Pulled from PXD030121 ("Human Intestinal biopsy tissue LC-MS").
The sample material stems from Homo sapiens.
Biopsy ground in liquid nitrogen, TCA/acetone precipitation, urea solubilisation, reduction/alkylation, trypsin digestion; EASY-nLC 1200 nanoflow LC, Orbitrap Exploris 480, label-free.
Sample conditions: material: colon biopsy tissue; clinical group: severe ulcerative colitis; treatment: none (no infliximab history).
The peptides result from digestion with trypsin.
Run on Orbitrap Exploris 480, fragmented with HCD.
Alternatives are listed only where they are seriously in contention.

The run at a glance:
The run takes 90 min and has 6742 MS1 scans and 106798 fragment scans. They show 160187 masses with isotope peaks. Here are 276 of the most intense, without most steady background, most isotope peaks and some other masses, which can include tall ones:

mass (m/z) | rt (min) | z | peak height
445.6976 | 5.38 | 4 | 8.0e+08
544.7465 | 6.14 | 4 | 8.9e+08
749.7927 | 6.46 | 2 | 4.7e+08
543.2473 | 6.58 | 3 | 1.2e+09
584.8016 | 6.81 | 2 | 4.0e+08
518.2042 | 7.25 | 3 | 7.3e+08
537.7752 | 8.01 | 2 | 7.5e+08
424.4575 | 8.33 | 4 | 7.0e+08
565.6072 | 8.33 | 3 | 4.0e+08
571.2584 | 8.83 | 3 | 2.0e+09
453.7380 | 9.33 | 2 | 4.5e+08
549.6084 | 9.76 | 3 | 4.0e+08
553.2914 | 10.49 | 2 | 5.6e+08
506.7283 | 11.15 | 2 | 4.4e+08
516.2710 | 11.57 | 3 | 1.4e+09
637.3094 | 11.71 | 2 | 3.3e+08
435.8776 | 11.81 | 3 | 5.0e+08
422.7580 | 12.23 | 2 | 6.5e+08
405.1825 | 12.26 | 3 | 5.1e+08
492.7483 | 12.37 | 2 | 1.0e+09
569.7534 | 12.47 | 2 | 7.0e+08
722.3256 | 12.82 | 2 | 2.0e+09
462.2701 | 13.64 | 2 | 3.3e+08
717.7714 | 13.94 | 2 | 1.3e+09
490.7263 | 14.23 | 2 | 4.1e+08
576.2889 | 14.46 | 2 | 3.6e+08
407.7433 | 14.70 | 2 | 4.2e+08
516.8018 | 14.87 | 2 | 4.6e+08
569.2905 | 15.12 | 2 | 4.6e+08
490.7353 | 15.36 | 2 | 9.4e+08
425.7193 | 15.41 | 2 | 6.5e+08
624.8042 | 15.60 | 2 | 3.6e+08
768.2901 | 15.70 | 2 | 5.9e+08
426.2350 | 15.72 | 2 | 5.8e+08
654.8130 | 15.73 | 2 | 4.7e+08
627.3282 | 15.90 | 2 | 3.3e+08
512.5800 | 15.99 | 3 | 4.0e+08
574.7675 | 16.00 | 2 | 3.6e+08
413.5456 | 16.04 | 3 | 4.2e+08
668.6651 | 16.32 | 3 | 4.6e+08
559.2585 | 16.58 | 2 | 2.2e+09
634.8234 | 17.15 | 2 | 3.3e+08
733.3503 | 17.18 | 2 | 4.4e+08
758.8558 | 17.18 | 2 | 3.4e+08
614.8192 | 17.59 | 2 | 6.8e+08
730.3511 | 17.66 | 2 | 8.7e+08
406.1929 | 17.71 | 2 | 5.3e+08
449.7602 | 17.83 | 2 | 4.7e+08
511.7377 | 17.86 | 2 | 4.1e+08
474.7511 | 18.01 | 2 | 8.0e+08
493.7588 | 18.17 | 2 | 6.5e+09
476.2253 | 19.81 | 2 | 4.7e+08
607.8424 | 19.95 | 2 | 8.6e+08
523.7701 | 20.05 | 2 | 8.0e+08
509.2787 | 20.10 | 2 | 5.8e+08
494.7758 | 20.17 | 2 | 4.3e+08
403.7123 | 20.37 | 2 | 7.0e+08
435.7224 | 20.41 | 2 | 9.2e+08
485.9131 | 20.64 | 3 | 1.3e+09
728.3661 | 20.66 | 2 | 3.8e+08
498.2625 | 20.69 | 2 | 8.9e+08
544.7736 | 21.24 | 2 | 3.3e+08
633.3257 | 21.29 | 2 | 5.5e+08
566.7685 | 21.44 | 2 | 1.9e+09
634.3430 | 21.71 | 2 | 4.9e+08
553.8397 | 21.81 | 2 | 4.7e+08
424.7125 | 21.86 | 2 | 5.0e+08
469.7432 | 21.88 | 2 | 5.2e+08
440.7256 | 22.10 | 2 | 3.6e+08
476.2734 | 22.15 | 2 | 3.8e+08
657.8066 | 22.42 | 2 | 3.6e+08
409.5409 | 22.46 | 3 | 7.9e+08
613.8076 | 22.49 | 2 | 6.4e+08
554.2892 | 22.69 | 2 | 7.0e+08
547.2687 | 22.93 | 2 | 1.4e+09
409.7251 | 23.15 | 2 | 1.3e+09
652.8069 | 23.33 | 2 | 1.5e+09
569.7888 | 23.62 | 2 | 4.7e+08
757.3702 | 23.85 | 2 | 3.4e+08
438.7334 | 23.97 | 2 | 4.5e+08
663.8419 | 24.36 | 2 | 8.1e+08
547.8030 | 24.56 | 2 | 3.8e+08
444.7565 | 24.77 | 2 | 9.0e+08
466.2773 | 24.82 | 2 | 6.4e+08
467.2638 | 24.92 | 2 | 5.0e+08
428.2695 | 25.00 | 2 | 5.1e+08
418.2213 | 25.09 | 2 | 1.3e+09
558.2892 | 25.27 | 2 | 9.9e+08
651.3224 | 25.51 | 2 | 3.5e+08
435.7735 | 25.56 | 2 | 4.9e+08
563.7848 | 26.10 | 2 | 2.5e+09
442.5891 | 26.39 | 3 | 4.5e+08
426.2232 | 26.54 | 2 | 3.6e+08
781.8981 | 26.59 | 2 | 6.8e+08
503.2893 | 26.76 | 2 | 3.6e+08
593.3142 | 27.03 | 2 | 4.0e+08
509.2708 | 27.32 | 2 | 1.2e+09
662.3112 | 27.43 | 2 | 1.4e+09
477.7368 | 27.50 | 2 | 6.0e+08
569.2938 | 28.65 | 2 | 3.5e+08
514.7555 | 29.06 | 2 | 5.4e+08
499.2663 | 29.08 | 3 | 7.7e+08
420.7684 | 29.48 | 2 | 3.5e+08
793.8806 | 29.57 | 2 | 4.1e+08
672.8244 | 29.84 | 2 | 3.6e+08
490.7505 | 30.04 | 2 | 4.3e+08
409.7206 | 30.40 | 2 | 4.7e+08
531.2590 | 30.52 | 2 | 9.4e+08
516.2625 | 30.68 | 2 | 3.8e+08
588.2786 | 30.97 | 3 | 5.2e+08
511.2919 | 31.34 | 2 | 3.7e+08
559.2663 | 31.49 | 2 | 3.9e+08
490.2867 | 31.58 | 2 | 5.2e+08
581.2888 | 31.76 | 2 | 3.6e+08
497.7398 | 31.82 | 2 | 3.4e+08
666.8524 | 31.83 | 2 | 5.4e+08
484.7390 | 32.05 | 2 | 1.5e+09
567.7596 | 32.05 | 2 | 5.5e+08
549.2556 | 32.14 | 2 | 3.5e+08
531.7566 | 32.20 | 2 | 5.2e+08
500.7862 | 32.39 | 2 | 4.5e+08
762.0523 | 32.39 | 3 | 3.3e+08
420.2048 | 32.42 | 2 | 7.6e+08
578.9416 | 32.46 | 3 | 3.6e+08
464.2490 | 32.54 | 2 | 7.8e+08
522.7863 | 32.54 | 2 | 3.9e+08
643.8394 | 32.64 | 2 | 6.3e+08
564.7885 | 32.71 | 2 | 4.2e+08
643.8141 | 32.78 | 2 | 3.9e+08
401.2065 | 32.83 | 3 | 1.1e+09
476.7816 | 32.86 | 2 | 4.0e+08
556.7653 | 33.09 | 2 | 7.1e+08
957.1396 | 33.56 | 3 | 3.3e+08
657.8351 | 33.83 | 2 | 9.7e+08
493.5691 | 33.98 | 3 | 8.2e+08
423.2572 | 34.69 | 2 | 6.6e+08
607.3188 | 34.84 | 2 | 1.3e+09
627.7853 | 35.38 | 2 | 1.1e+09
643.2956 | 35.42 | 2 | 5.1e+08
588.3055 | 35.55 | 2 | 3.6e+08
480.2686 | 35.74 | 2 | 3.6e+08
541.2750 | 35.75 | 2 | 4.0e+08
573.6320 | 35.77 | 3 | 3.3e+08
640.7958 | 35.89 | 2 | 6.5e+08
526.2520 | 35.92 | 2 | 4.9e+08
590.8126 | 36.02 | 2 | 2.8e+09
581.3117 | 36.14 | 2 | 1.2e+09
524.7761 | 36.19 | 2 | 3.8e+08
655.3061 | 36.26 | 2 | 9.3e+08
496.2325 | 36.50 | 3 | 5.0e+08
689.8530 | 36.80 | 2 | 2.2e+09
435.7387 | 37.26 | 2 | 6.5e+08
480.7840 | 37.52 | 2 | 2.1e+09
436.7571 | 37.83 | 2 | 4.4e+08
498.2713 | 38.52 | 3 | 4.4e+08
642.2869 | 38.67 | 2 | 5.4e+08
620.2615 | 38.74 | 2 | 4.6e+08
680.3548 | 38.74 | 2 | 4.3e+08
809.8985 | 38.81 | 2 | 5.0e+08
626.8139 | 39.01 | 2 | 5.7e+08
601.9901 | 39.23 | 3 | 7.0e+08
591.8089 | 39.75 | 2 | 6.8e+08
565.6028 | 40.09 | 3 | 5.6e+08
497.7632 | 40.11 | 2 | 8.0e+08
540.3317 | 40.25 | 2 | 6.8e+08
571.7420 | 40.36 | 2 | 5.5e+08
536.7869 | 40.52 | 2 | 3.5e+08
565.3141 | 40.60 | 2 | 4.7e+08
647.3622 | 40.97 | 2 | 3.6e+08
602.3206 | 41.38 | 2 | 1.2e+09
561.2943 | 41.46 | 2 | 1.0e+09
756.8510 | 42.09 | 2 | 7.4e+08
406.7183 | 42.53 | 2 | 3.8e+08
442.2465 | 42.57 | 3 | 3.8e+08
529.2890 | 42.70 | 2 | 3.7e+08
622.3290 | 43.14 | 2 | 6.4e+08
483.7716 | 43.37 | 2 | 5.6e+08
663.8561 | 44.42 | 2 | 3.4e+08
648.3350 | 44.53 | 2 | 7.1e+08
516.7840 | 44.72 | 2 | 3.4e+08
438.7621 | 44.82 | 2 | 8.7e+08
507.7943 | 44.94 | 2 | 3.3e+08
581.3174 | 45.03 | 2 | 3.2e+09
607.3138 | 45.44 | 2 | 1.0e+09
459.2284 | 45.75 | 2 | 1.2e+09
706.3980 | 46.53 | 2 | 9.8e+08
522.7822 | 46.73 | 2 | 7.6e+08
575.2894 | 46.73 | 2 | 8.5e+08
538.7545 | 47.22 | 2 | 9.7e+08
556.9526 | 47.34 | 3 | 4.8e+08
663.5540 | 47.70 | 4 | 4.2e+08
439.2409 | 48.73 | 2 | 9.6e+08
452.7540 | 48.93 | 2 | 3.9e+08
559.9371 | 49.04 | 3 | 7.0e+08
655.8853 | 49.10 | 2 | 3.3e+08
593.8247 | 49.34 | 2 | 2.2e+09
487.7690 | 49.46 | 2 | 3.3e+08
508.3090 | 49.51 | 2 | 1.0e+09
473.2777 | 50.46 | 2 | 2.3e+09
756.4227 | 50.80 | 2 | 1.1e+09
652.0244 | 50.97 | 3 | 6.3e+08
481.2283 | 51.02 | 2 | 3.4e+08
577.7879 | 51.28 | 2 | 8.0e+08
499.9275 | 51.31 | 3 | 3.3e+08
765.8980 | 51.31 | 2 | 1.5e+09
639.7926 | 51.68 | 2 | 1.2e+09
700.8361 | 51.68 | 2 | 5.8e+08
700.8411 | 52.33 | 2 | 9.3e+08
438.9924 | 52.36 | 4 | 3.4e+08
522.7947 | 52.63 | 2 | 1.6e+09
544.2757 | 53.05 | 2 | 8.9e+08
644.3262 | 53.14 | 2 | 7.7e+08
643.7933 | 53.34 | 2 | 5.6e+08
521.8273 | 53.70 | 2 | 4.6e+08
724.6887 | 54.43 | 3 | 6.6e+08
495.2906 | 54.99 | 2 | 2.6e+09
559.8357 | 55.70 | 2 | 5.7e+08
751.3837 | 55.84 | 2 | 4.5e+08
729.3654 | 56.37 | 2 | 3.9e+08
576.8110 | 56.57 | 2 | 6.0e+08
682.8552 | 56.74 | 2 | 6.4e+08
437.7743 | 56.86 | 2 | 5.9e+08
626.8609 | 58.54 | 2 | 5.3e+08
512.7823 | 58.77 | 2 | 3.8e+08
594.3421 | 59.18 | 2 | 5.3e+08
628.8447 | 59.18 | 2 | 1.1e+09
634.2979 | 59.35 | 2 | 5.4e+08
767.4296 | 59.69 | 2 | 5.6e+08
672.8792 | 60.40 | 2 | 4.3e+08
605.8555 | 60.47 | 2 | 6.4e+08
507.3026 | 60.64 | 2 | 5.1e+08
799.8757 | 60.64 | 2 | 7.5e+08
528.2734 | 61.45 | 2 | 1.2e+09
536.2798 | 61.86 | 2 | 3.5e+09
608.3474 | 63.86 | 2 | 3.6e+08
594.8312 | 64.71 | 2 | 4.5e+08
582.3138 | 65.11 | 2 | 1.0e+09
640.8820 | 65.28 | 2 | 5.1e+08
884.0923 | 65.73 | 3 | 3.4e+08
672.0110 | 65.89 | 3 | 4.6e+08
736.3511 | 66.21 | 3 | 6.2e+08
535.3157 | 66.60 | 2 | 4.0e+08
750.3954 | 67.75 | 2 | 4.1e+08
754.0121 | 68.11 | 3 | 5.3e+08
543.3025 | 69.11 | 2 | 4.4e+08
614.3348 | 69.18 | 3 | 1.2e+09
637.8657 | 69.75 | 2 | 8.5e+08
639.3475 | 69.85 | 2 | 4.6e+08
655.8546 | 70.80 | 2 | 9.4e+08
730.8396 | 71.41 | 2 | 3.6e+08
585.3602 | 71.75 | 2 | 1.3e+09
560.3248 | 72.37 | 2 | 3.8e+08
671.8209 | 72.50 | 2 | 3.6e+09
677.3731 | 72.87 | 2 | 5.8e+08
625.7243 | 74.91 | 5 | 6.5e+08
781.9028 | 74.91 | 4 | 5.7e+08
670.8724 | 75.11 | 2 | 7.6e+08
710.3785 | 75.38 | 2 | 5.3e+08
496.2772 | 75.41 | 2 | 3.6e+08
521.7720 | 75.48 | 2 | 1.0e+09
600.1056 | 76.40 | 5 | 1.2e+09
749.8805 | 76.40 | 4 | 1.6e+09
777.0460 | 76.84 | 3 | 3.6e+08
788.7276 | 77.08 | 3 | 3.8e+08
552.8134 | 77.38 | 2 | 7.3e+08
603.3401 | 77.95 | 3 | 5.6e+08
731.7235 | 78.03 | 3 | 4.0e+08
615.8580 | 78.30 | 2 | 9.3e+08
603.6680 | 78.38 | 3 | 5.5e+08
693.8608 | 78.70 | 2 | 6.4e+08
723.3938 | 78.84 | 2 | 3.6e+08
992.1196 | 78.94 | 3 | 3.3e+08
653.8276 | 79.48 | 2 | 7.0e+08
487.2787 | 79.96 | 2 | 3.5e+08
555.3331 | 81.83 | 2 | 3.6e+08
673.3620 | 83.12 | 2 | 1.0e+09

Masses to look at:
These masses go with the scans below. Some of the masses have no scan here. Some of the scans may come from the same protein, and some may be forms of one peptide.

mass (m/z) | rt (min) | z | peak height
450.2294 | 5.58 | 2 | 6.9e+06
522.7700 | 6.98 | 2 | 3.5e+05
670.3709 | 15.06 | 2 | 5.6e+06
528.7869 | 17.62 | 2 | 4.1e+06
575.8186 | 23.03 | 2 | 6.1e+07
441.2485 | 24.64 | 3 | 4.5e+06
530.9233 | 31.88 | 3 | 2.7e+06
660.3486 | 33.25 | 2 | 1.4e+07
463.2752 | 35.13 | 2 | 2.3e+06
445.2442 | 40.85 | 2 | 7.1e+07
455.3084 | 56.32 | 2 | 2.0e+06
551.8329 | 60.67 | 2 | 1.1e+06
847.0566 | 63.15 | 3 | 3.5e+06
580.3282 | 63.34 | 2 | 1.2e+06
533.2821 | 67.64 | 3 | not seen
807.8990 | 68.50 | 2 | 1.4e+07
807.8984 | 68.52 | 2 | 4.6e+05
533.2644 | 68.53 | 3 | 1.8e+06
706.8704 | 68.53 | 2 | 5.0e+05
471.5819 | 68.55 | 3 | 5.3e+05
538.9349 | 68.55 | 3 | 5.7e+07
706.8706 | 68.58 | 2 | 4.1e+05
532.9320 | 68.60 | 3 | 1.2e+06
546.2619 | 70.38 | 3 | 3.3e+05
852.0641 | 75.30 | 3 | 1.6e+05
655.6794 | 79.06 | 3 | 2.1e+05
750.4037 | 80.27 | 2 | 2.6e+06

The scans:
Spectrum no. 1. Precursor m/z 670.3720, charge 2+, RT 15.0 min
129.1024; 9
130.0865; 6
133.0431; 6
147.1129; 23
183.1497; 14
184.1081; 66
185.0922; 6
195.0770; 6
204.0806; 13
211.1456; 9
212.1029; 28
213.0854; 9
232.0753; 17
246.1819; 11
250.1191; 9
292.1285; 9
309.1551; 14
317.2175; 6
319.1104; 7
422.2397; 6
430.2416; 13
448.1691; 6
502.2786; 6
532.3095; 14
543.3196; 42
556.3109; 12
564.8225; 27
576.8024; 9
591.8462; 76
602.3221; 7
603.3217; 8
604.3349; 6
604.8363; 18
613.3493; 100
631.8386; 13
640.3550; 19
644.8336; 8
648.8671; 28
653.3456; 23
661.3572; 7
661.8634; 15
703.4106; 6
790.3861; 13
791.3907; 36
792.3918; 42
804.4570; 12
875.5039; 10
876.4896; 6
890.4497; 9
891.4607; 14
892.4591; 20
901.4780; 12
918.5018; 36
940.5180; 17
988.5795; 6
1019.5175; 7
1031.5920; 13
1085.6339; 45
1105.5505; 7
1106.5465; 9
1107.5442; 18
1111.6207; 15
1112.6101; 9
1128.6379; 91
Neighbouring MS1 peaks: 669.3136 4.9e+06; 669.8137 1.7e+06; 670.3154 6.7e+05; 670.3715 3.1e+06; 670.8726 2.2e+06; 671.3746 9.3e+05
What each peak is:
y1	147.1129
y2	246.1819
y3	317.2175
y5	532.3095
y6	703.4106
y7	804.4570
y8	918.5018
y9	1031.5920
y10	1128.6379
y10²⁺	564.8225
y11²⁺	613.3493
b2	212.1029
b3	309.1551
b4	422.2397
y1-H2O	129.1024
y1-NH3	130.0865
y8-NH3	901.4780
y10-NH3	1111.6207
y10-NH3²⁺	556.3109
y11-NH3²⁺	604.8363
b2-NH3	195.0770
b3-NH3	292.1285
a2	184.1081
precursor-NH3²⁺	661.8634
int PI-CO	183.1497
int PI	211.1456
Best hit: NPPINTK[Carbamyl]SQAVK (90%)
Source protein: Actin-related protein 2/3 complex subunit 5 (ARPC5, O15511)

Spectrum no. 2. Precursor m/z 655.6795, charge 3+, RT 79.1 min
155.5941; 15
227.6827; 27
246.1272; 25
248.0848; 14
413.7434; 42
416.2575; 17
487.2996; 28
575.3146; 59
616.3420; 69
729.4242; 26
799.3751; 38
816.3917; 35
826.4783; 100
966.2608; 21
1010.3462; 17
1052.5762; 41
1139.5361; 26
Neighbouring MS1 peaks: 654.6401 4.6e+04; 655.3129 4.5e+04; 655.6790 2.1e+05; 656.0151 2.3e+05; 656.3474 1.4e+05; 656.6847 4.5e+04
What each peak is:
y4	416.2575
y5	487.2996
y6	616.3420
y7	729.4242
y8	826.4783
y8²⁺	413.7434
y10	1052.5762
y11²⁺	575.3146
b7	816.3917
b10	1139.5361
b7-NH3	799.3751
Best hit: PFLNWTGPPEPIEAAVAR (90%)
Source protein: Lactotransferrin (LTF, P02788)

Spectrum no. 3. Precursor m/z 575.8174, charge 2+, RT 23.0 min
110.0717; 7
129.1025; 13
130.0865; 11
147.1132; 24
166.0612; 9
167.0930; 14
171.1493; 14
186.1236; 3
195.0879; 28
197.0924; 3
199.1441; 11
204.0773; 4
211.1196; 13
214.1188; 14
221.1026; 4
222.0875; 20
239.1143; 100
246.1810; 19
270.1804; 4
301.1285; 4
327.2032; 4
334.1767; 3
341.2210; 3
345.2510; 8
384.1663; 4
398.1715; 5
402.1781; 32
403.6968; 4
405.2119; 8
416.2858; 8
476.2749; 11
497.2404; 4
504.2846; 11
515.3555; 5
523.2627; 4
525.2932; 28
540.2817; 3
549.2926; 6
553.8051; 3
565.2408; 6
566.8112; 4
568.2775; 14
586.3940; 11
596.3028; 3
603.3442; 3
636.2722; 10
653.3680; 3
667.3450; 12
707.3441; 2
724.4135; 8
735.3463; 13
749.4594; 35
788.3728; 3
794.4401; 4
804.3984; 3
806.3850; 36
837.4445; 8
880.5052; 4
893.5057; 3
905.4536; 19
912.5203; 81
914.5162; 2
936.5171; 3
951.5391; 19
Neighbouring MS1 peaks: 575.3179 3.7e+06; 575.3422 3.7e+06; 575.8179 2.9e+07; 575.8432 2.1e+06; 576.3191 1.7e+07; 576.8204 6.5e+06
What each peak is:
y1	147.1132
y2	246.1810
y3	345.2510
y4	416.2858
y5	515.3555
y6	586.3940
y7	749.4594
y8	912.5203
y9²⁺	525.2932
b2	239.1143
b3	402.1781
b4	565.2408
b6	735.3463
b7	806.3850
b7²⁺	403.6968
b8	905.4536
y1-H2O	129.1025
y1-NH3	130.0865
b2-H2O	221.1026
b3-H2O	384.1663
b7-H2O	788.3728
a2	211.1196
precursor-H2O²⁺	566.8112
int HY	301.1285
int YAV	334.1767
int AVAV	341.2210
int YYA	398.1715
int YAVA	405.2119
int YYAV	497.2404
imm. H	110.0717
Best hit: THYYAVAVVK (99%)
Source protein: Lactotransferrin (LTF, P02788)
Probably mixed in: VVAGVANALAHK [z=2] - b2 199.1441, b3 270.1804, b4 327.2032, y7 724.4135, y9 880.5052, y10 951.5391

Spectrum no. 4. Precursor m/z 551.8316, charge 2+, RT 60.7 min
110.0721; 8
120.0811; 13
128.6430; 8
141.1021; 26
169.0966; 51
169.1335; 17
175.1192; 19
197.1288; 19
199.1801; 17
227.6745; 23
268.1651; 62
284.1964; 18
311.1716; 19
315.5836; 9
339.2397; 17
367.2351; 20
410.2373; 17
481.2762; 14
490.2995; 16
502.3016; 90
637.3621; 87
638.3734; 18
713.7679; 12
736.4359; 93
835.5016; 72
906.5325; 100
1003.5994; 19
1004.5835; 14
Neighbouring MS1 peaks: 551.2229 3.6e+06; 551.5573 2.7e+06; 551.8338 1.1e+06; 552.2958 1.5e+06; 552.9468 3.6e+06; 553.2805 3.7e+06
What each peak is:
y1	175.1192
y4	490.2995
y5	637.3621
y6	736.4359
y7	835.5016
y8	906.5325
y9	1003.5994
y9²⁺	502.3016
b2	197.1288
b3	268.1651
b4	367.2351
a2	169.1335
a4	339.2397
int PA-CO	141.1021
int PA	169.0966
imm. F	120.0811
Best hit: VPAVVFTTLR (99%)
Source protein: C-C motif chemokine 19 (CCL19, Q99731)

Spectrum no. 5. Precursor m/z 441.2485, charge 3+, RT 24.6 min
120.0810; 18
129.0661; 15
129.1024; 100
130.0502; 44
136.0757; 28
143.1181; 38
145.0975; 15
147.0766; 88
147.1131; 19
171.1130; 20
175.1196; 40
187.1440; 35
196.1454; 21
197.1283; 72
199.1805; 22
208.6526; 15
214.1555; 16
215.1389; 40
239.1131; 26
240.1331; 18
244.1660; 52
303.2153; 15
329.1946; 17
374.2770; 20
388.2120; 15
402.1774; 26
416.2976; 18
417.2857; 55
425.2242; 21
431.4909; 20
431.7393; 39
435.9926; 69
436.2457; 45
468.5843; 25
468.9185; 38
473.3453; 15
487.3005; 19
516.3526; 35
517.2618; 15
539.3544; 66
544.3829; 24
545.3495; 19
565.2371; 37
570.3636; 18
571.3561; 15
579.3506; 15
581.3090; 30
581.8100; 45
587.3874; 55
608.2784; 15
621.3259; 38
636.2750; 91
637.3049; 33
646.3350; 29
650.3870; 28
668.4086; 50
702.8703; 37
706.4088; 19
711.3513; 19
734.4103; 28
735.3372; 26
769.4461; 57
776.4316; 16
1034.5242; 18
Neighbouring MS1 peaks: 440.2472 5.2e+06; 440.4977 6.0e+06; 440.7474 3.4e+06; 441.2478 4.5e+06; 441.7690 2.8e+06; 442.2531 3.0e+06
Against scan 3, the neutral mass is about 171.10 Da heavier. The peaks in common include scan 3's b2, b3, b4, b6 and y1. Moved by the same mass: scan 3's y2 to 417.2857 (y3 here), y3 to 516.3526 (y4 here), y4 to 587.3874 (y5 here).
What each peak is:
y1	147.1131
y3	417.2857
y4	516.3526
y5	587.3874
b2	239.1131
b3	402.1774
b4	565.2371
b5	636.2750
b6	735.3372
y1-H2O	129.1024
y5-NH3	570.3636
a5	608.2784
imm. Y	136.0757
Best hit: THYYAVAVVK[Carbamyl]K (90%)
Source protein: Lactotransferrin (LTF, P02788)

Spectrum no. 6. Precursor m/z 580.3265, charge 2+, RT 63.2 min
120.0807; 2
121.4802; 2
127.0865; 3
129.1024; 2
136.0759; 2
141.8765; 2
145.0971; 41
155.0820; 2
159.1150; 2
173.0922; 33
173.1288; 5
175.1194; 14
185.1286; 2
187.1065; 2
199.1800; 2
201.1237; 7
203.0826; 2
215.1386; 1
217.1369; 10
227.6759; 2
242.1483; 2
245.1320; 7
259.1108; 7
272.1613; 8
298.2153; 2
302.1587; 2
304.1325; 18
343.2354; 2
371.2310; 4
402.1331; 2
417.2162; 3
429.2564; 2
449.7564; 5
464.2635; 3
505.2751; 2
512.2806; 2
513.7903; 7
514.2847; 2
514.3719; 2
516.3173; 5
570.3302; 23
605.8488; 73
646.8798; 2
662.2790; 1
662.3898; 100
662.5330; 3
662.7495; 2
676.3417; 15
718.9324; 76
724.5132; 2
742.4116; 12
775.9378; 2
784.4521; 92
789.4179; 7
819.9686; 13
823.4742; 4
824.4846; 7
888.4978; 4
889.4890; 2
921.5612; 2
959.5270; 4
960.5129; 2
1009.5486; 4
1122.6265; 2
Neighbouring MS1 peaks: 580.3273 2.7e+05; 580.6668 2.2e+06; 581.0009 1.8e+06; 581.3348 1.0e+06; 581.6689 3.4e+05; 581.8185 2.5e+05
What each peak is:
y1	175.1194
y4	464.2635
y6	676.3417
y7	789.4179
y8	888.4978
y9	959.5270
b2	201.1237
b3	272.1613
b4	371.2310
a2	173.1288
a4	343.2354
imm. F	120.0807
Best hit: SLAVLPDAAFR (75%); else other (25%)
Source protein: Insulin-like growth factor-binding protein complex acid labile subunit (IGFALS, P35858), if the peptide is right

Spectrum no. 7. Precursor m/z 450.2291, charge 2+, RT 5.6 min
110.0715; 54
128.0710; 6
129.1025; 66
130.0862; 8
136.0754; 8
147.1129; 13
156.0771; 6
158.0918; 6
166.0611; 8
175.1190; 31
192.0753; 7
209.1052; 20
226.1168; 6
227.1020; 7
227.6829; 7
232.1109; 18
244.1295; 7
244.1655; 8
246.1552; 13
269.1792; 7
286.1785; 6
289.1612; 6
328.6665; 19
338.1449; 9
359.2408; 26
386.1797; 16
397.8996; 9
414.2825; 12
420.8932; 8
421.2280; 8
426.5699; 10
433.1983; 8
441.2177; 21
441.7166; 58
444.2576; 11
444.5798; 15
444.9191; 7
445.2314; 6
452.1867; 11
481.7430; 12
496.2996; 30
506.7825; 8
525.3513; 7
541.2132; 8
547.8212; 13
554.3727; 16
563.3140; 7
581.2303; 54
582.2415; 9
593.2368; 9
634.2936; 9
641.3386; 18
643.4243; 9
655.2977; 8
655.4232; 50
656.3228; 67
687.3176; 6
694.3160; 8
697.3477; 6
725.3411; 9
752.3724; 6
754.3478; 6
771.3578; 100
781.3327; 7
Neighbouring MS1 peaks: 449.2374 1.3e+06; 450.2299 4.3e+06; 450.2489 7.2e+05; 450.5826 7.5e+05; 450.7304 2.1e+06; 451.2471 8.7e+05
What each peak is:
y1	175.1190
y2	246.1552
y3	359.2408
y4	496.2996
y5	656.3228
y5²⁺	328.6665
y6	771.3578
y6²⁺	386.1797
b2	244.1295
b4	541.2132
b6	725.3411
y1-NH3	158.0918
b2-H2O	226.1168
b2-NH3	227.1020
a6	697.3477
precursor-NH3²⁺	441.7166
imm. H	110.0715
Best hit: KDC[Carbamidomethyl]HLAR (99%)
Source protein: Lactotransferrin (LTF, P02788)

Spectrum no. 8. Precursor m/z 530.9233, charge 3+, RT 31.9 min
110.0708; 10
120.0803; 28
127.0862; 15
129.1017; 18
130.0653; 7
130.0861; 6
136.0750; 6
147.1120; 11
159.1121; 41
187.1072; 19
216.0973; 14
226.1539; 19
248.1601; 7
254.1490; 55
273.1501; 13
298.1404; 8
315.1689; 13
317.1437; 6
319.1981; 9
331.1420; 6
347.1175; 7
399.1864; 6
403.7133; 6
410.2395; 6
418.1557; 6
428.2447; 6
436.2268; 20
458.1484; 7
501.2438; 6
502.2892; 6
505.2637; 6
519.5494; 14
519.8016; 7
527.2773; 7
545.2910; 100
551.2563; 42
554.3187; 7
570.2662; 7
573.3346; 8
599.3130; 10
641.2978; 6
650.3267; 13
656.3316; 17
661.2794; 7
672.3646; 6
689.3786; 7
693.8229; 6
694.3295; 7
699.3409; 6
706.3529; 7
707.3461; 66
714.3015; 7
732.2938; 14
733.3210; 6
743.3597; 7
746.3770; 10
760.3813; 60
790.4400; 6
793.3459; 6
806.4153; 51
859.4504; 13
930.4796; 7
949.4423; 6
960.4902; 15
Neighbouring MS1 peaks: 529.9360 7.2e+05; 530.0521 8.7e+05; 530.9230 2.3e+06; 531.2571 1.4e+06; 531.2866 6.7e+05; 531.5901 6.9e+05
What each peak is:
y1	147.1120
y2	248.1601
y3	319.1981
y5	545.2910
y5²⁺	273.1501
y7	760.3813
y8	859.4504
y9	930.4796
b2	187.1072
b3	315.1689
b4	501.2438
b5	661.2794
y1-H2O	129.1017
y1-NH3	130.0861
y5-H2O	527.2773
y6-NH3	656.3316
y7-NH3	743.3597
y12-H2O²⁺	693.8229
b3-NH3	298.1404
b6-H2O	714.3015
a2	159.1121
int C[Carbamidomethyl]AV	331.1420
int PEAT	399.1864
int WC[Carbamidomethyl]A	418.1557
y12-H2O²⁺+i	694.3295
Best hit: SVQWC[Carbamidomethyl]AVSQPEATK (99%)
Source protein: Lactotransferrin (LTF, P02788)

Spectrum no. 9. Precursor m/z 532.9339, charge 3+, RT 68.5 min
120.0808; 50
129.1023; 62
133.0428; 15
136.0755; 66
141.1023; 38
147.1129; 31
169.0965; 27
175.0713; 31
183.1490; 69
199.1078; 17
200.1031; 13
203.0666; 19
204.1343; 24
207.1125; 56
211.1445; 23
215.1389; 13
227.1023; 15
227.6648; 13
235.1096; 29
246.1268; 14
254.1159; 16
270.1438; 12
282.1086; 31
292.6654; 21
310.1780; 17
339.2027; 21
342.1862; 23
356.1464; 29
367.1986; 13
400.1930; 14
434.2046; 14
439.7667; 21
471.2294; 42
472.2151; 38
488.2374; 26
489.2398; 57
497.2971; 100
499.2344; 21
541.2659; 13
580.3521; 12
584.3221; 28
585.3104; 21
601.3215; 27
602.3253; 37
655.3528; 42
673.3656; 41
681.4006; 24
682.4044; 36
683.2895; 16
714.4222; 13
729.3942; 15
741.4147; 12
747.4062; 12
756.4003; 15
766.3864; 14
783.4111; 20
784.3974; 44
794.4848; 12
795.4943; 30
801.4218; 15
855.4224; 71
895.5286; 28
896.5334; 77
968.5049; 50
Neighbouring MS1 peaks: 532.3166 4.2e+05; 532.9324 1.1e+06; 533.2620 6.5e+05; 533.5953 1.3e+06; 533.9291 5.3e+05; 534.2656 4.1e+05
What each peak is: none made
Best hit: none found

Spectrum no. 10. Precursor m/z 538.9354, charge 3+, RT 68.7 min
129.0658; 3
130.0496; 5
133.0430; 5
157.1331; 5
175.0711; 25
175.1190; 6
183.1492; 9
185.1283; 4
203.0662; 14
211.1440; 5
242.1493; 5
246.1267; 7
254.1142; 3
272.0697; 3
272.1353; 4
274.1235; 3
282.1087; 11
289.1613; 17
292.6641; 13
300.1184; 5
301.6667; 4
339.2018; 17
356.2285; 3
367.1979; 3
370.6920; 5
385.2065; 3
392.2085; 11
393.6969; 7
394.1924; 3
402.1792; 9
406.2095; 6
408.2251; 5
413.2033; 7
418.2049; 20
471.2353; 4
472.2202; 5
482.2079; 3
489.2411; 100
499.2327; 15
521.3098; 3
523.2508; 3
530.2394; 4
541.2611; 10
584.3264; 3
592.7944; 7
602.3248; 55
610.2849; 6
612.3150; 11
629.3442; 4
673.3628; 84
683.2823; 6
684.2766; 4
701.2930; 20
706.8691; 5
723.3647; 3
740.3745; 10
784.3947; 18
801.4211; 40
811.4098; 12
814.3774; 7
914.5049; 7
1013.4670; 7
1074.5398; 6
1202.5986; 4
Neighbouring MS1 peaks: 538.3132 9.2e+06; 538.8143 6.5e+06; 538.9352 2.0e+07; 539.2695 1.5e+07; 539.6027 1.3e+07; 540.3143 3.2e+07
What each peak is:
y1	175.1190
y2	289.1613
y3	418.2049
y4	489.2411
y5	602.3248
y5²⁺	301.6667
y6	673.3628
y7	801.4211
y8	914.5049
y9	1074.5398
y10	1202.5986
y12²⁺	706.8691
b2	203.0662
b3	300.1184
b4	413.2033
b5	541.2611
b6	701.2930
b7	814.3774
b9	1013.4670
y2-NH3	272.1353
y4-H2O	471.2353
y5-H2O²⁺	292.6641
y7-NH3	784.3947
y7-H2O²⁺	392.2085
y10-H2O²⁺	592.7944
b3-H2O	282.1087
b5-H2O	523.2508
b6-H2O	683.2823
a2	175.0711
a4	385.2065
int AI-CO	157.1331
int PI-CO	183.1492
int AI	185.1283
int PI	211.1440
int IQ	242.1493
int C[Carbamidomethyl]I-CO	246.1267
int C[Carbamidomethyl]I	274.1235
int PIQ	339.2018
int IQC[Carbamidomethyl]	402.1792
int PIQC[Carbamidomethyl]	499.2327
int QC[Carbamidomethyl]IQ	530.2394
int PIQC[Carbamidomethyl]I	612.3150
int PIQC[Carbamidomethyl]IQ	740.3745
imm. C(cam)	133.0430
Best hit: DSPIQC[Carbamidomethyl]IQAIAENR (99%)
Source protein: Lactotransferrin (LTF, P02788)

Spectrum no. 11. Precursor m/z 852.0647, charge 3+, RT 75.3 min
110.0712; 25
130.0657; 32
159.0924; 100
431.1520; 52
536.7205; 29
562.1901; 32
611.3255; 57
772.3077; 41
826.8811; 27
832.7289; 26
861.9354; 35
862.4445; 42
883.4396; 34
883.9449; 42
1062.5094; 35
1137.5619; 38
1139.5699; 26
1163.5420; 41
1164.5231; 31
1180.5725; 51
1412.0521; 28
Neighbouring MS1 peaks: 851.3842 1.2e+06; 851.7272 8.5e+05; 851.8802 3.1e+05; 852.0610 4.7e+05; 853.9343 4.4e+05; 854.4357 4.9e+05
What each peak is:
y5	611.3255
y10	1180.5725
y14²⁺	826.8811
y15²⁺	883.4396
y18²⁺	1062.5094
b3	431.1520
b4	562.1901
y10-NH3	1163.5420
b6-NH3	772.3077
imm. H	110.0712
imm. W	159.0924
y15²⁺+i	883.9449
Best hit: WDEMNILATYHPADK[Carbamyl]DYGLMK (30%); else other (70%)
Source protein: Protein phosphatase inhibitor 2 (PPP1R2, P41236), if the peptide is right

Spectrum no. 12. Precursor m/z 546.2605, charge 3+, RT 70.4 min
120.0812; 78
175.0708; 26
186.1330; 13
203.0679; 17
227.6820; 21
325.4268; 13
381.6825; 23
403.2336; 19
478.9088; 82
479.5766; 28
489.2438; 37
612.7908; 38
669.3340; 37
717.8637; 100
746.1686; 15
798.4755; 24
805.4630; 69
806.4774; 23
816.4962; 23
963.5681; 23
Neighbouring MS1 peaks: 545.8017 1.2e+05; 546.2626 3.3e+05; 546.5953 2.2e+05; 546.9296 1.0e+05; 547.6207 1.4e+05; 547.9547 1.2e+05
What each peak is: none made
Best hit: no peptide assigned

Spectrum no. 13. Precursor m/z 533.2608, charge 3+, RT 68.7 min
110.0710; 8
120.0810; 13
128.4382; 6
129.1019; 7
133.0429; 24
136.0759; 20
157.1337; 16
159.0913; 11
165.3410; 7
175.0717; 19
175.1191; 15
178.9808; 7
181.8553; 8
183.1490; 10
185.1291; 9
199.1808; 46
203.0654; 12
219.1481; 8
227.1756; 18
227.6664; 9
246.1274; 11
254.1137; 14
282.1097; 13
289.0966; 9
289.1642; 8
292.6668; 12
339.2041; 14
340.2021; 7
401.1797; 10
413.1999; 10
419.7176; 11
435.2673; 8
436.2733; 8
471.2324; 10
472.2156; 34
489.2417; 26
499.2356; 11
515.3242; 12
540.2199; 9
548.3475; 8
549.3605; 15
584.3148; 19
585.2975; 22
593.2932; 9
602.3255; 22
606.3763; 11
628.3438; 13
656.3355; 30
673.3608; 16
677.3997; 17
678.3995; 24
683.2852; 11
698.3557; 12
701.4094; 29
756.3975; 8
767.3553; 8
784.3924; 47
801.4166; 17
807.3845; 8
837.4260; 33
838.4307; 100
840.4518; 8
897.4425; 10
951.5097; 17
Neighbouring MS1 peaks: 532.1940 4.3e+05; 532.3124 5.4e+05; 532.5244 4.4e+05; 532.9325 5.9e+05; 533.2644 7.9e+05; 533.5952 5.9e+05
What each peak is: none made
Best hit: unidentified

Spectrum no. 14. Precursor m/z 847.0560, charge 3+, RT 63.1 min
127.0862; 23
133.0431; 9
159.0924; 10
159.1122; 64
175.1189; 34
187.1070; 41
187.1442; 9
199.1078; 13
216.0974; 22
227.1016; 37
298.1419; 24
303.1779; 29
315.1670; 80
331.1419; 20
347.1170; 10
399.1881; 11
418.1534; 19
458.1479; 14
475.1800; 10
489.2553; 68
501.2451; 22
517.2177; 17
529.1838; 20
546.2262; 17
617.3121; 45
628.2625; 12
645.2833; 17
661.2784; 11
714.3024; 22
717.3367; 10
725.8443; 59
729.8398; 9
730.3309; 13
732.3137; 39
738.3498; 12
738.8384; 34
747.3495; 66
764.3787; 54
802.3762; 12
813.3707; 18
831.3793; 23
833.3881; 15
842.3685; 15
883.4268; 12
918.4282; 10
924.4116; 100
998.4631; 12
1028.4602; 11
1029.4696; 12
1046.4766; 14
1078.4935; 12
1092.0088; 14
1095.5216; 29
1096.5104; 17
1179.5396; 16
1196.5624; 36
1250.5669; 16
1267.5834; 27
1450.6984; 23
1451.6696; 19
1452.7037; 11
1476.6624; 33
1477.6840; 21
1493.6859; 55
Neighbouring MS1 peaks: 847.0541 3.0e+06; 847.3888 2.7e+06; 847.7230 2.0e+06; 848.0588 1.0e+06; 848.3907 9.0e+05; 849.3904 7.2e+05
Relative to scan 8, this peptide measures about 948.40 Da heavier. Shared peaks include scan 8's b2, b3, b4 and b5. Shifted by that mass, divided by the ion's charge: that scan's y1 to 1095.5216 (y7 here), y2 to 1196.5624 (y8 here), y3 to 1267.5834 (y9 here), y5 to 1493.6859 (y11 here), y5²⁺ to 747.3495 (y11²⁺ here).
What each peak is:
y1	175.1189
y2	303.1779
y3	489.2553
y4	617.3121
y5	764.3787
y6	924.4116
y7	1095.5216
y8	1196.5624
y9	1267.5834
y11	1493.6859
y11²⁺	747.3495
b2	187.1070
b3	315.1670
b4	501.2451
b5	661.2784
b6	732.3137
b7	831.3793
b8	918.4282
b9	1046.4766
y7-NH3	1078.4935
y8-NH3	1179.5396
y9-NH3	1250.5669
y11-NH3	1476.6624
y11-H2O²⁺	738.3498
y11-NH3²⁺	738.8384
y12-H2O²⁺	802.3762
b3-NH3	298.1419
b6-H2O	714.3024
b7-H2O	813.3707
b9-H2O	1028.4602
a2	159.1122
int PE-CO	199.1078
int SQ	216.0974
int PE	227.1016
int C[Carbamidomethyl]AV	331.1419
int WC[Carbamidomethyl]	347.1170
int PEAT	399.1881
int WC[Carbamidomethyl]A	418.1534
imm. C(cam)	133.0431
imm. W	159.0924
b9-H2O+i	1029.4696
Best hit: SVQWC[Carbamidomethyl]AVSQPEATK[Carbamyl]C[Carbamidomethyl]FQWQR (90%)
Source protein: Lactotransferrin (LTF, P02788)

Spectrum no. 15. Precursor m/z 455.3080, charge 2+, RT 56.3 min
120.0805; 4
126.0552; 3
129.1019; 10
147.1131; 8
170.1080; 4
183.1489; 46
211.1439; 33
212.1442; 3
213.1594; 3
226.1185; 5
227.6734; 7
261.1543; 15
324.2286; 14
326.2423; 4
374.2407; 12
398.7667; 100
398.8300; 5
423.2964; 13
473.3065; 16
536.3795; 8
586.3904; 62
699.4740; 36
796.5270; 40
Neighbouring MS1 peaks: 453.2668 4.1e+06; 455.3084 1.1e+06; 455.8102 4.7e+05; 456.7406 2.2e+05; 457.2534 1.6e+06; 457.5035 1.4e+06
What each peak is:
y1	147.1131
y2	261.1543
y3	374.2407
y4	473.3065
y5	586.3904
y6	699.4740
y7	796.5270
y7²⁺	398.7667
b2	211.1439
b3	324.2286
b5	536.3795
y1-H2O	129.1019
a2	183.1489
int LV	213.1594
int ILV	326.2423
int PILV	423.2964
Best hit: IPILVINK (99%)
Source protein: STEAP1 protein (STEAP1, Q9UHE8) (or a close relative)

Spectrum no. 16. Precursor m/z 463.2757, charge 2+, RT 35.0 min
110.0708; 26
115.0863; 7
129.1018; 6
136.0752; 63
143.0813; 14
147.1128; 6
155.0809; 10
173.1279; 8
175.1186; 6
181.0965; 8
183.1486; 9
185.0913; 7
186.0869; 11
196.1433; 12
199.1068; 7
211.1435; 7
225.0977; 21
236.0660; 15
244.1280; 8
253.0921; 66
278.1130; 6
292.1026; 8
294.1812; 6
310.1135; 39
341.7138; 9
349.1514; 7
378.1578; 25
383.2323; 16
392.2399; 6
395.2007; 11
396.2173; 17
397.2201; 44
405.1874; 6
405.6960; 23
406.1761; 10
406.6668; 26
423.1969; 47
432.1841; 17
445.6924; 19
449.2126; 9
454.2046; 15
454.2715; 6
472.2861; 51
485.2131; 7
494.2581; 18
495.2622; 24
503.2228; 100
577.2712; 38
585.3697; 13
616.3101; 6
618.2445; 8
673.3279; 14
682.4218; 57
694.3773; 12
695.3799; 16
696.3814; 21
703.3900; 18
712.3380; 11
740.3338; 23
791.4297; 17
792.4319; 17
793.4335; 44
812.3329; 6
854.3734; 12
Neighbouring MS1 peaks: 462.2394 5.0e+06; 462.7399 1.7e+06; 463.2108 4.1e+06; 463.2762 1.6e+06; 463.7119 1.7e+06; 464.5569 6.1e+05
What each peak is:
y1	175.1186
y4	472.2861
y5	585.3697
y6	682.4218
y6²⁺	341.7138
y7²⁺	392.2399
b2	143.0813
b3	244.1280
y7-H2O²⁺	383.2323
a2	115.0863
Best hit: AATPLPSLR (99%)
Source protein: TSC22 domain family protein 4 (TSC22D4, Q9Y3Q8)

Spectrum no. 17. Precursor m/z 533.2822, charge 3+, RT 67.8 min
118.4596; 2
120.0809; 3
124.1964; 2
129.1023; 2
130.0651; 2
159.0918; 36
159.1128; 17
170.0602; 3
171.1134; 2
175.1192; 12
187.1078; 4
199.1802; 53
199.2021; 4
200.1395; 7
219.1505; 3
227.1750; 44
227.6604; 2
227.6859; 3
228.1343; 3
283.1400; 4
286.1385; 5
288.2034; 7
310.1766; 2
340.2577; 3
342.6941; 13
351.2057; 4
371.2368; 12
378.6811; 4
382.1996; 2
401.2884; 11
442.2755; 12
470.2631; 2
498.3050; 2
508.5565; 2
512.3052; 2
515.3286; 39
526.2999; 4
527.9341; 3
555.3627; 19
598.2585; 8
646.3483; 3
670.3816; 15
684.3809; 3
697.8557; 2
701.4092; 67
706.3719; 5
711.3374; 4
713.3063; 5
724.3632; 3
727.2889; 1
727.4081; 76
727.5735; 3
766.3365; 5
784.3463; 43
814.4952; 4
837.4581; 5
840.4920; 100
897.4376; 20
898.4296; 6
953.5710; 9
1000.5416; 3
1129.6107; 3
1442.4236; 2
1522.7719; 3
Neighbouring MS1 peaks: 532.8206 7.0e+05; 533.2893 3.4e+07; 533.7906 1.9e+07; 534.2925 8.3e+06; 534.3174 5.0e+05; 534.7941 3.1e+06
What each peak is:
y1	175.1192
y2	288.2034
y3	401.2884
y4	515.3286
y5	701.4092
y5²⁺	351.2057
y6	814.4952
y9	1129.6107
y12²⁺	706.3719
b2	187.1078
b7	713.3063
b8	784.3463
b9	897.4376
y4-NH3	498.3050
y5-NH3	684.3809
y5-NH3²⁺	342.6941
y12-NH3²⁺	697.8557
b8-H2O	766.3365
a2	159.1128
int LL-CO	199.1802
int NL-CO	200.1395
int LL	227.1750
int NL	228.1343
int N[Ammonia-loss]GK	283.1400
imm. W	159.0918
Best hit: SVN[Ammonia-loss]GKEDAIWNLLR (65%); else other (35%)
Source protein: Lactotransferrin (LTF, P02788), if the peptide is right

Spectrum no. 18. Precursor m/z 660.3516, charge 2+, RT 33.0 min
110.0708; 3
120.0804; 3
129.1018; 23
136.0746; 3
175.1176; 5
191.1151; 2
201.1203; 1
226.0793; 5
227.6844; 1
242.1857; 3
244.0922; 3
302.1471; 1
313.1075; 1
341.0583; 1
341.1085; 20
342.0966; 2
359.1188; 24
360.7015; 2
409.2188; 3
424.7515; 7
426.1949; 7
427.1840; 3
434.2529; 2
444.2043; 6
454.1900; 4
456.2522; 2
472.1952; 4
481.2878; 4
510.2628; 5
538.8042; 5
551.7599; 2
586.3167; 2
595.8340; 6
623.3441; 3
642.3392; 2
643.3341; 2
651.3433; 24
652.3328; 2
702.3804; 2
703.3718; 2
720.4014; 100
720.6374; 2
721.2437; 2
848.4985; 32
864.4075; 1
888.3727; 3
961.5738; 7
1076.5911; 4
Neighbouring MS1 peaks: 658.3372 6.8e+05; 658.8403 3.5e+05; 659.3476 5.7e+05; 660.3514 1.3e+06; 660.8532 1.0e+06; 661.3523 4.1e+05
What each peak is:
y1	175.1176
y3	409.2188
y4	510.2628
y5	623.3441
y6	720.4014
y6²⁺	360.7015
y7	848.4985
y7²⁺	424.7515
y8	961.5738
y8²⁺	481.2878
y9	1076.5911
y9²⁺	538.8042
y10²⁺	595.8340
b2	244.0922
b3	359.1188
b4	472.1952
b8²⁺	456.2522
y6-H2O	702.3804
y6-NH3	703.3718
b2-H2O	226.0793
b3-H2O	341.1085
b3-NH3	342.0966
b4-H2O	454.1900
a4	444.2043
precursor-H2O²⁺	651.3433
int IK	242.1857
imm. F	120.0804
Best hit: ENDIKPLTSFR (99%)
Source protein: Delta(14)-sterol reductase LBR (LBR, Q14739)

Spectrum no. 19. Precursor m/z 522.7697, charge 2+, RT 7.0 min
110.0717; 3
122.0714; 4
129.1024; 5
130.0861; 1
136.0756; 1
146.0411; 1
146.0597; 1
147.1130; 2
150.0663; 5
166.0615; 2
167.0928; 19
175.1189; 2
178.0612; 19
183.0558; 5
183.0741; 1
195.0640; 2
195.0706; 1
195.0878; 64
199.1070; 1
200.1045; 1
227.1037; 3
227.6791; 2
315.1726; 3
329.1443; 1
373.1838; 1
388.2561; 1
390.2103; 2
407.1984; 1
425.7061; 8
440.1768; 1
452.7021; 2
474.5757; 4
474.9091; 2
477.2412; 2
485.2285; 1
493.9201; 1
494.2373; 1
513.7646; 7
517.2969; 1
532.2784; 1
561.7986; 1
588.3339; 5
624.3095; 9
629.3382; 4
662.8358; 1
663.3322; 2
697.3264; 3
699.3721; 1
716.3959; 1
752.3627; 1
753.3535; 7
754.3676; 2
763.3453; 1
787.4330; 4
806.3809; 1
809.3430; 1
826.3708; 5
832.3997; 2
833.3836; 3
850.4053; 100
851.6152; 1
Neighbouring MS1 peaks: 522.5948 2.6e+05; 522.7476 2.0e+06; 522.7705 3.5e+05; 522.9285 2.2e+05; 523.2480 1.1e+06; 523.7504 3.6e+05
What each peak is:
y1	147.1130
y3	388.2561
y4	517.2969
y5	588.3339
y6	716.3959
y7	787.4330
b3	329.1443
y1-H2O	129.1024
y1-NH3	130.0861
y6-NH3	699.3721
b4-NH3	440.1768
b7-H2O	752.3627
precursor-H2O²⁺	513.7646
Best hit: QEAQAELQK (90%)
Source protein: Protein diaphanous homolog 2 (DIAPH2, O60879)
Probably mixed in: GHPEFSTNR [z=2] - y1 175.1189, b2 195.0878, y3 390.2103, y4 477.2412, y5 624.3095, y6 753.3535, y7 850.4053

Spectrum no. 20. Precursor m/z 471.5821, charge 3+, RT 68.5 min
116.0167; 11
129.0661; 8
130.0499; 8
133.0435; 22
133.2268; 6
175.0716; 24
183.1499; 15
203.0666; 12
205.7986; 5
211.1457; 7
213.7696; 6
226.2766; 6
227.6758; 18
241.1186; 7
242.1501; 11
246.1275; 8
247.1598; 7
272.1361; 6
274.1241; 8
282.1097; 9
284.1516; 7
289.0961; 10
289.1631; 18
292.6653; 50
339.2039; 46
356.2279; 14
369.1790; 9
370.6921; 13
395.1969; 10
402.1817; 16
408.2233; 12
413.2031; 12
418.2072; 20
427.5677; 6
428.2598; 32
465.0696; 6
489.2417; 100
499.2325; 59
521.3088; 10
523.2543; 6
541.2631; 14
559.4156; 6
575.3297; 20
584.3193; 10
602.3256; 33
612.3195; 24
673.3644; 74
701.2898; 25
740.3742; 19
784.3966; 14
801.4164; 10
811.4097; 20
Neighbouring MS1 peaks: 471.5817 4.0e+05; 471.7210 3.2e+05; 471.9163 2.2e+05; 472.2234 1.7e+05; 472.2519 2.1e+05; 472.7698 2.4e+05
Relative to scan 10, the neutral mass is about 202.06 Da lighter. The two peak together, so the shorter may have broken off the longer in the ion source. The peaks in common include scan 10's y2, y3, y4, y5, y6 and y7. Shifted by that mass: scan 10's b4 to 211.1457 (b2 here), b5 to 339.2039 (b3 here), b6 to 499.2325 (b4 here), b7 to 612.3195 (b5 here), b9 to 811.4097 (b7 here).
What each peak is:
y2	289.1631
y3	418.2072
y4	489.2417
y5	602.3256
y6	673.3644
y7	801.4164
b2	211.1457
b3	339.2039
b4	499.2325
b5	612.3195
b6	740.3742
b7	811.4097
y2-NH3	272.1361
y5-H2O	584.3193
y5-H2O²⁺	292.6653
y7-NH3	784.3966
a2	183.1499
int IQ	242.1501
int C[Carbamidomethyl]I-CO	246.1275
int C[Carbamidomethyl]I	274.1241
int QC[Carbamidomethyl]	289.0961
int IQC[Carbamidomethyl]	402.1817
imm. C(cam)	133.0435
Best hit: PIQC[Carbamidomethyl]IQAIAENR (99%)
Source protein: Lactotransferrin (LTF, P02788)

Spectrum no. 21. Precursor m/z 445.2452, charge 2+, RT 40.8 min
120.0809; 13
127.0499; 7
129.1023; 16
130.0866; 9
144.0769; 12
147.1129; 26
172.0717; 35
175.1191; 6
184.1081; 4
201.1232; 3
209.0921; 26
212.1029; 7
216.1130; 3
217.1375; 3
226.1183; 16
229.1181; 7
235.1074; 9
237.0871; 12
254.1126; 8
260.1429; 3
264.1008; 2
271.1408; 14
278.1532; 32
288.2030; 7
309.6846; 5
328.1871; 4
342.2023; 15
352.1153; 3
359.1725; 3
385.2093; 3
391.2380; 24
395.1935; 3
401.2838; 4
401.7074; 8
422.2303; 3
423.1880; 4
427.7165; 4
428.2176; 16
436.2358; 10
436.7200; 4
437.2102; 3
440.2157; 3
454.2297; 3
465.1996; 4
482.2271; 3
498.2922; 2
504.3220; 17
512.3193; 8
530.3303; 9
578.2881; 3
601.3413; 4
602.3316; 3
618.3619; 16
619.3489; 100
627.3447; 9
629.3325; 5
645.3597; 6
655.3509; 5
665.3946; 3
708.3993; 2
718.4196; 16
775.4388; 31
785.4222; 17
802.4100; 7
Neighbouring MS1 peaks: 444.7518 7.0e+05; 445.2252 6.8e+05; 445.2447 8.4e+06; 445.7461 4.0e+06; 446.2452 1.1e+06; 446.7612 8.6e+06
What each peak is:
y1	147.1129
y2	278.1532
y3	391.2380
y4	504.3220
y5	619.3489
y6	718.4196
y7	775.4388
b2	172.0717
b3	271.1408
y1-H2O	129.1023
y1-NH3	130.0866
y2-H2O	260.1429
y5-H2O	601.3413
b3-NH3	254.1126
b5-NH3	482.2271
a2	144.0769
precursor-H2O²⁺	436.2358
int DL-CO	201.1232
int DL	229.1181
int VDL	328.1871
int DLL	342.2023
int GVDL	385.2093
Best hit: NGVDLLMK (99%)
Source protein: Actin-related protein 2/3 complex subunit 5 (ARPC5, O15511) (or a close relative)

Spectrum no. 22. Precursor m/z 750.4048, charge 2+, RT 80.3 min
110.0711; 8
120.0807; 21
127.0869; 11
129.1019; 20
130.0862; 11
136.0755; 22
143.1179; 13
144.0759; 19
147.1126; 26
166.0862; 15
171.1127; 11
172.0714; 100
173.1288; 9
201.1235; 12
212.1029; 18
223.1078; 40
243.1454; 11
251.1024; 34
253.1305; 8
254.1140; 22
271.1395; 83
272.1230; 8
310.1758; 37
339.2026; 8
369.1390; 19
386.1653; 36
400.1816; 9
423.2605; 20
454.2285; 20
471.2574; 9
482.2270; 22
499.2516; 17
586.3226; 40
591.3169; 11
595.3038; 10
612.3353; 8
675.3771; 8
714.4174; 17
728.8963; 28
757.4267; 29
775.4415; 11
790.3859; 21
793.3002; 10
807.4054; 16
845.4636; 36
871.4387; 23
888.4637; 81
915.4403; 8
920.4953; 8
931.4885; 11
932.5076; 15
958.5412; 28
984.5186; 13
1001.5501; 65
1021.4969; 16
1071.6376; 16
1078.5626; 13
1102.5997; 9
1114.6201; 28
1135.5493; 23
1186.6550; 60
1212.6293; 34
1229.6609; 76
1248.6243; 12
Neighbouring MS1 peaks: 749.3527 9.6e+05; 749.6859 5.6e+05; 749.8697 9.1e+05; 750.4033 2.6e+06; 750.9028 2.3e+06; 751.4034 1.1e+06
Relative to scan 21, this peptide measures about 610.32 Da heavier. The peaks in common include scan 21's b2, b3 and y1. Moved by the same mass: that scan's y2 to 888.4637 (y6 here), y3 to 1001.5501 (y7 here), y4 to 1114.6201 (y8 here), y5 to 1229.6609 (y9 here).
What each peak is:
y1	147.1126
y2	310.1758
y3	423.2605
y4	586.3226
y5	757.4267
y6	888.4637
y7	1001.5501
y8	1114.6201
y9	1229.6609
b2	172.0714
b3	271.1395
b4	386.1653
b5	499.2516
b6	612.3353
y1-H2O	129.1019
y1-NH3	130.0862
y6-NH3	871.4387
y7-NH3	984.5186
y9-NH3	1212.6293
b3-H2O	253.1305
b3-NH3	254.1140
b4-NH3	369.1390
b5-NH3	482.2270
b6-NH3	595.3038
a2	144.0759
a3	243.1454
a5	471.2574
int GVD	272.1230
imm. Y	136.0755
Best hit: NGVDLLMK[Carbamyl]YIYK (90%)
Source protein: Actin-related protein 2/3 complex subunit 5 (ARPC5, O15511) (or a close relative)

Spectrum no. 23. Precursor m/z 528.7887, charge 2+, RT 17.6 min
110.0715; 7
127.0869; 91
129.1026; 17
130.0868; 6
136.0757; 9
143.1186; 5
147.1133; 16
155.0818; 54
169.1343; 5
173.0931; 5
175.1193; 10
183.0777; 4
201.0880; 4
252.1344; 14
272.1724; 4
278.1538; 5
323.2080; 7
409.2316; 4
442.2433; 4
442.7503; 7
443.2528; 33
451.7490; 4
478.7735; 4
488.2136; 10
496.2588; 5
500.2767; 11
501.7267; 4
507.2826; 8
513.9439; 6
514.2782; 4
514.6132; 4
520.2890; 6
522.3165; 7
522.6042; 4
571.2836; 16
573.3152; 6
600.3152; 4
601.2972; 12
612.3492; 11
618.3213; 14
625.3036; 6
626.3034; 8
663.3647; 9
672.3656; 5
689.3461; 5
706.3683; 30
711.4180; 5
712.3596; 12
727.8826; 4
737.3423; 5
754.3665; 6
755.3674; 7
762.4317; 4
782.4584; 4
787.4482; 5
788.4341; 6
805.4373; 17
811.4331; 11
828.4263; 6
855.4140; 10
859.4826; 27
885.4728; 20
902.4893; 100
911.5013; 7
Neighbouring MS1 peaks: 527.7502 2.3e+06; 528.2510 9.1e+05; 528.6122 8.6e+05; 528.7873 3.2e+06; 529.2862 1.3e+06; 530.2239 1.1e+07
What each peak is:
y1	175.1193
y5	706.3683
y6	805.4373
y7	902.4893
y7²⁺	451.7490
y8²⁺	500.2767
b2	155.0818
b3	252.1344
y5-NH3	689.3461
a2	127.0869
Best hit: GPPVSC[Carbamidomethyl]IK[Carbamyl]R (90%)
Source protein: Lactotransferrin (LTF, P02788)

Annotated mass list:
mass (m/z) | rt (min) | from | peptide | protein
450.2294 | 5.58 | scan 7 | KDC[Carbamidomethyl]HLAR | LTF
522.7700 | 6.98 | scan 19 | QEAQAELQK | DIAPH2
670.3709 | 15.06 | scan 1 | NPPINTK[Carbamyl]SQAVK | ARPC5
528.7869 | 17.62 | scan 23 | GPPVSC[Carbamidomethyl]IK[Carbamyl]R | LTF
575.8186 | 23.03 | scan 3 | THYYAVAVVK | LTF
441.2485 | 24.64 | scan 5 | THYYAVAVVK[Carbamyl]K | LTF
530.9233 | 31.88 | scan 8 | SVQWC[Carbamidomethyl]AVSQPEATK | LTF
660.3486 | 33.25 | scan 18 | ENDIKPLTSFR | LBR
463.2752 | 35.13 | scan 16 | AATPLPSLR | TSC22D4
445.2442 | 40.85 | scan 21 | NGVDLLMK | ARPC5 (or a close relative)
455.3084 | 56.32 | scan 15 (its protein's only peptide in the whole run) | IPILVINK | STEAP1 (or a close relative) (rests on one peptide)
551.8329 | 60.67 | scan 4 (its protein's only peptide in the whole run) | VPAVVFTTLR | CCL19 (rests on one peptide)
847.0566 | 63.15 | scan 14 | SVQWC[Carbamidomethyl]AVSQPEATK[Carbamyl]C[Carbamidomethyl]FQWQR | LTF
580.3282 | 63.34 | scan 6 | SLAVLPDAAFR (uncertain) | IGFALS, if the peptide is right
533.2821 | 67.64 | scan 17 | SVN[Ammonia-loss]GKEDAIWNLLR (uncertain) | LTF, if the peptide is right
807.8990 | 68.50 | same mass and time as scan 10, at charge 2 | DSPIQC[Carbamidomethyl]IQAIAENR | LTF
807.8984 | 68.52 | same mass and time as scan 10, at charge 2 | DSPIQC[Carbamidomethyl]IQAIAENR | LTF
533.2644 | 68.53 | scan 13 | unknown | -
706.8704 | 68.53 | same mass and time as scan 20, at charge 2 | PIQC[Carbamidomethyl]IQAIAENR | LTF
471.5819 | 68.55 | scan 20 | PIQC[Carbamidomethyl]IQAIAENR | LTF
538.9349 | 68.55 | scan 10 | DSPIQC[Carbamidomethyl]IQAIAENR | LTF
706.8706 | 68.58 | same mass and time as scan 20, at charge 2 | PIQC[Carbamidomethyl]IQAIAENR | LTF
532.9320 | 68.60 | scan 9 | unknown | -
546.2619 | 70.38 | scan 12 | unknown | -
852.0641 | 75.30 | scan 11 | WDEMNILATYHPADK[Carbamyl]DYGLMK (only a guess) | PPP1R2, if the peptide is right
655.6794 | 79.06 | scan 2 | PFLNWTGPPEPIEAAVAR | LTF
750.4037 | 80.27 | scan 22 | NGVDLLMK[Carbamyl]YIYK | ARPC5 (or a close relative)

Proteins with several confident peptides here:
- Scans 1, 21 and 22: 3 peptides of Actin-related protein 2/3 complex subunit 5 (ARPC5, O15511). These scans cover residues 61-72 and 101-112 of its 151 residues. 2 of the peptides could also come from a close relative.
- Scans 2, 3, 5, 7, 8, 10, 14, 20 and 23: 9 peptides of Lactotransferrin (LTF, P02788). These scans cover residues 24-43, 50-72, 109-119, 153-170 and 262-268 of its 710 residues. Scan 17 may belong here too.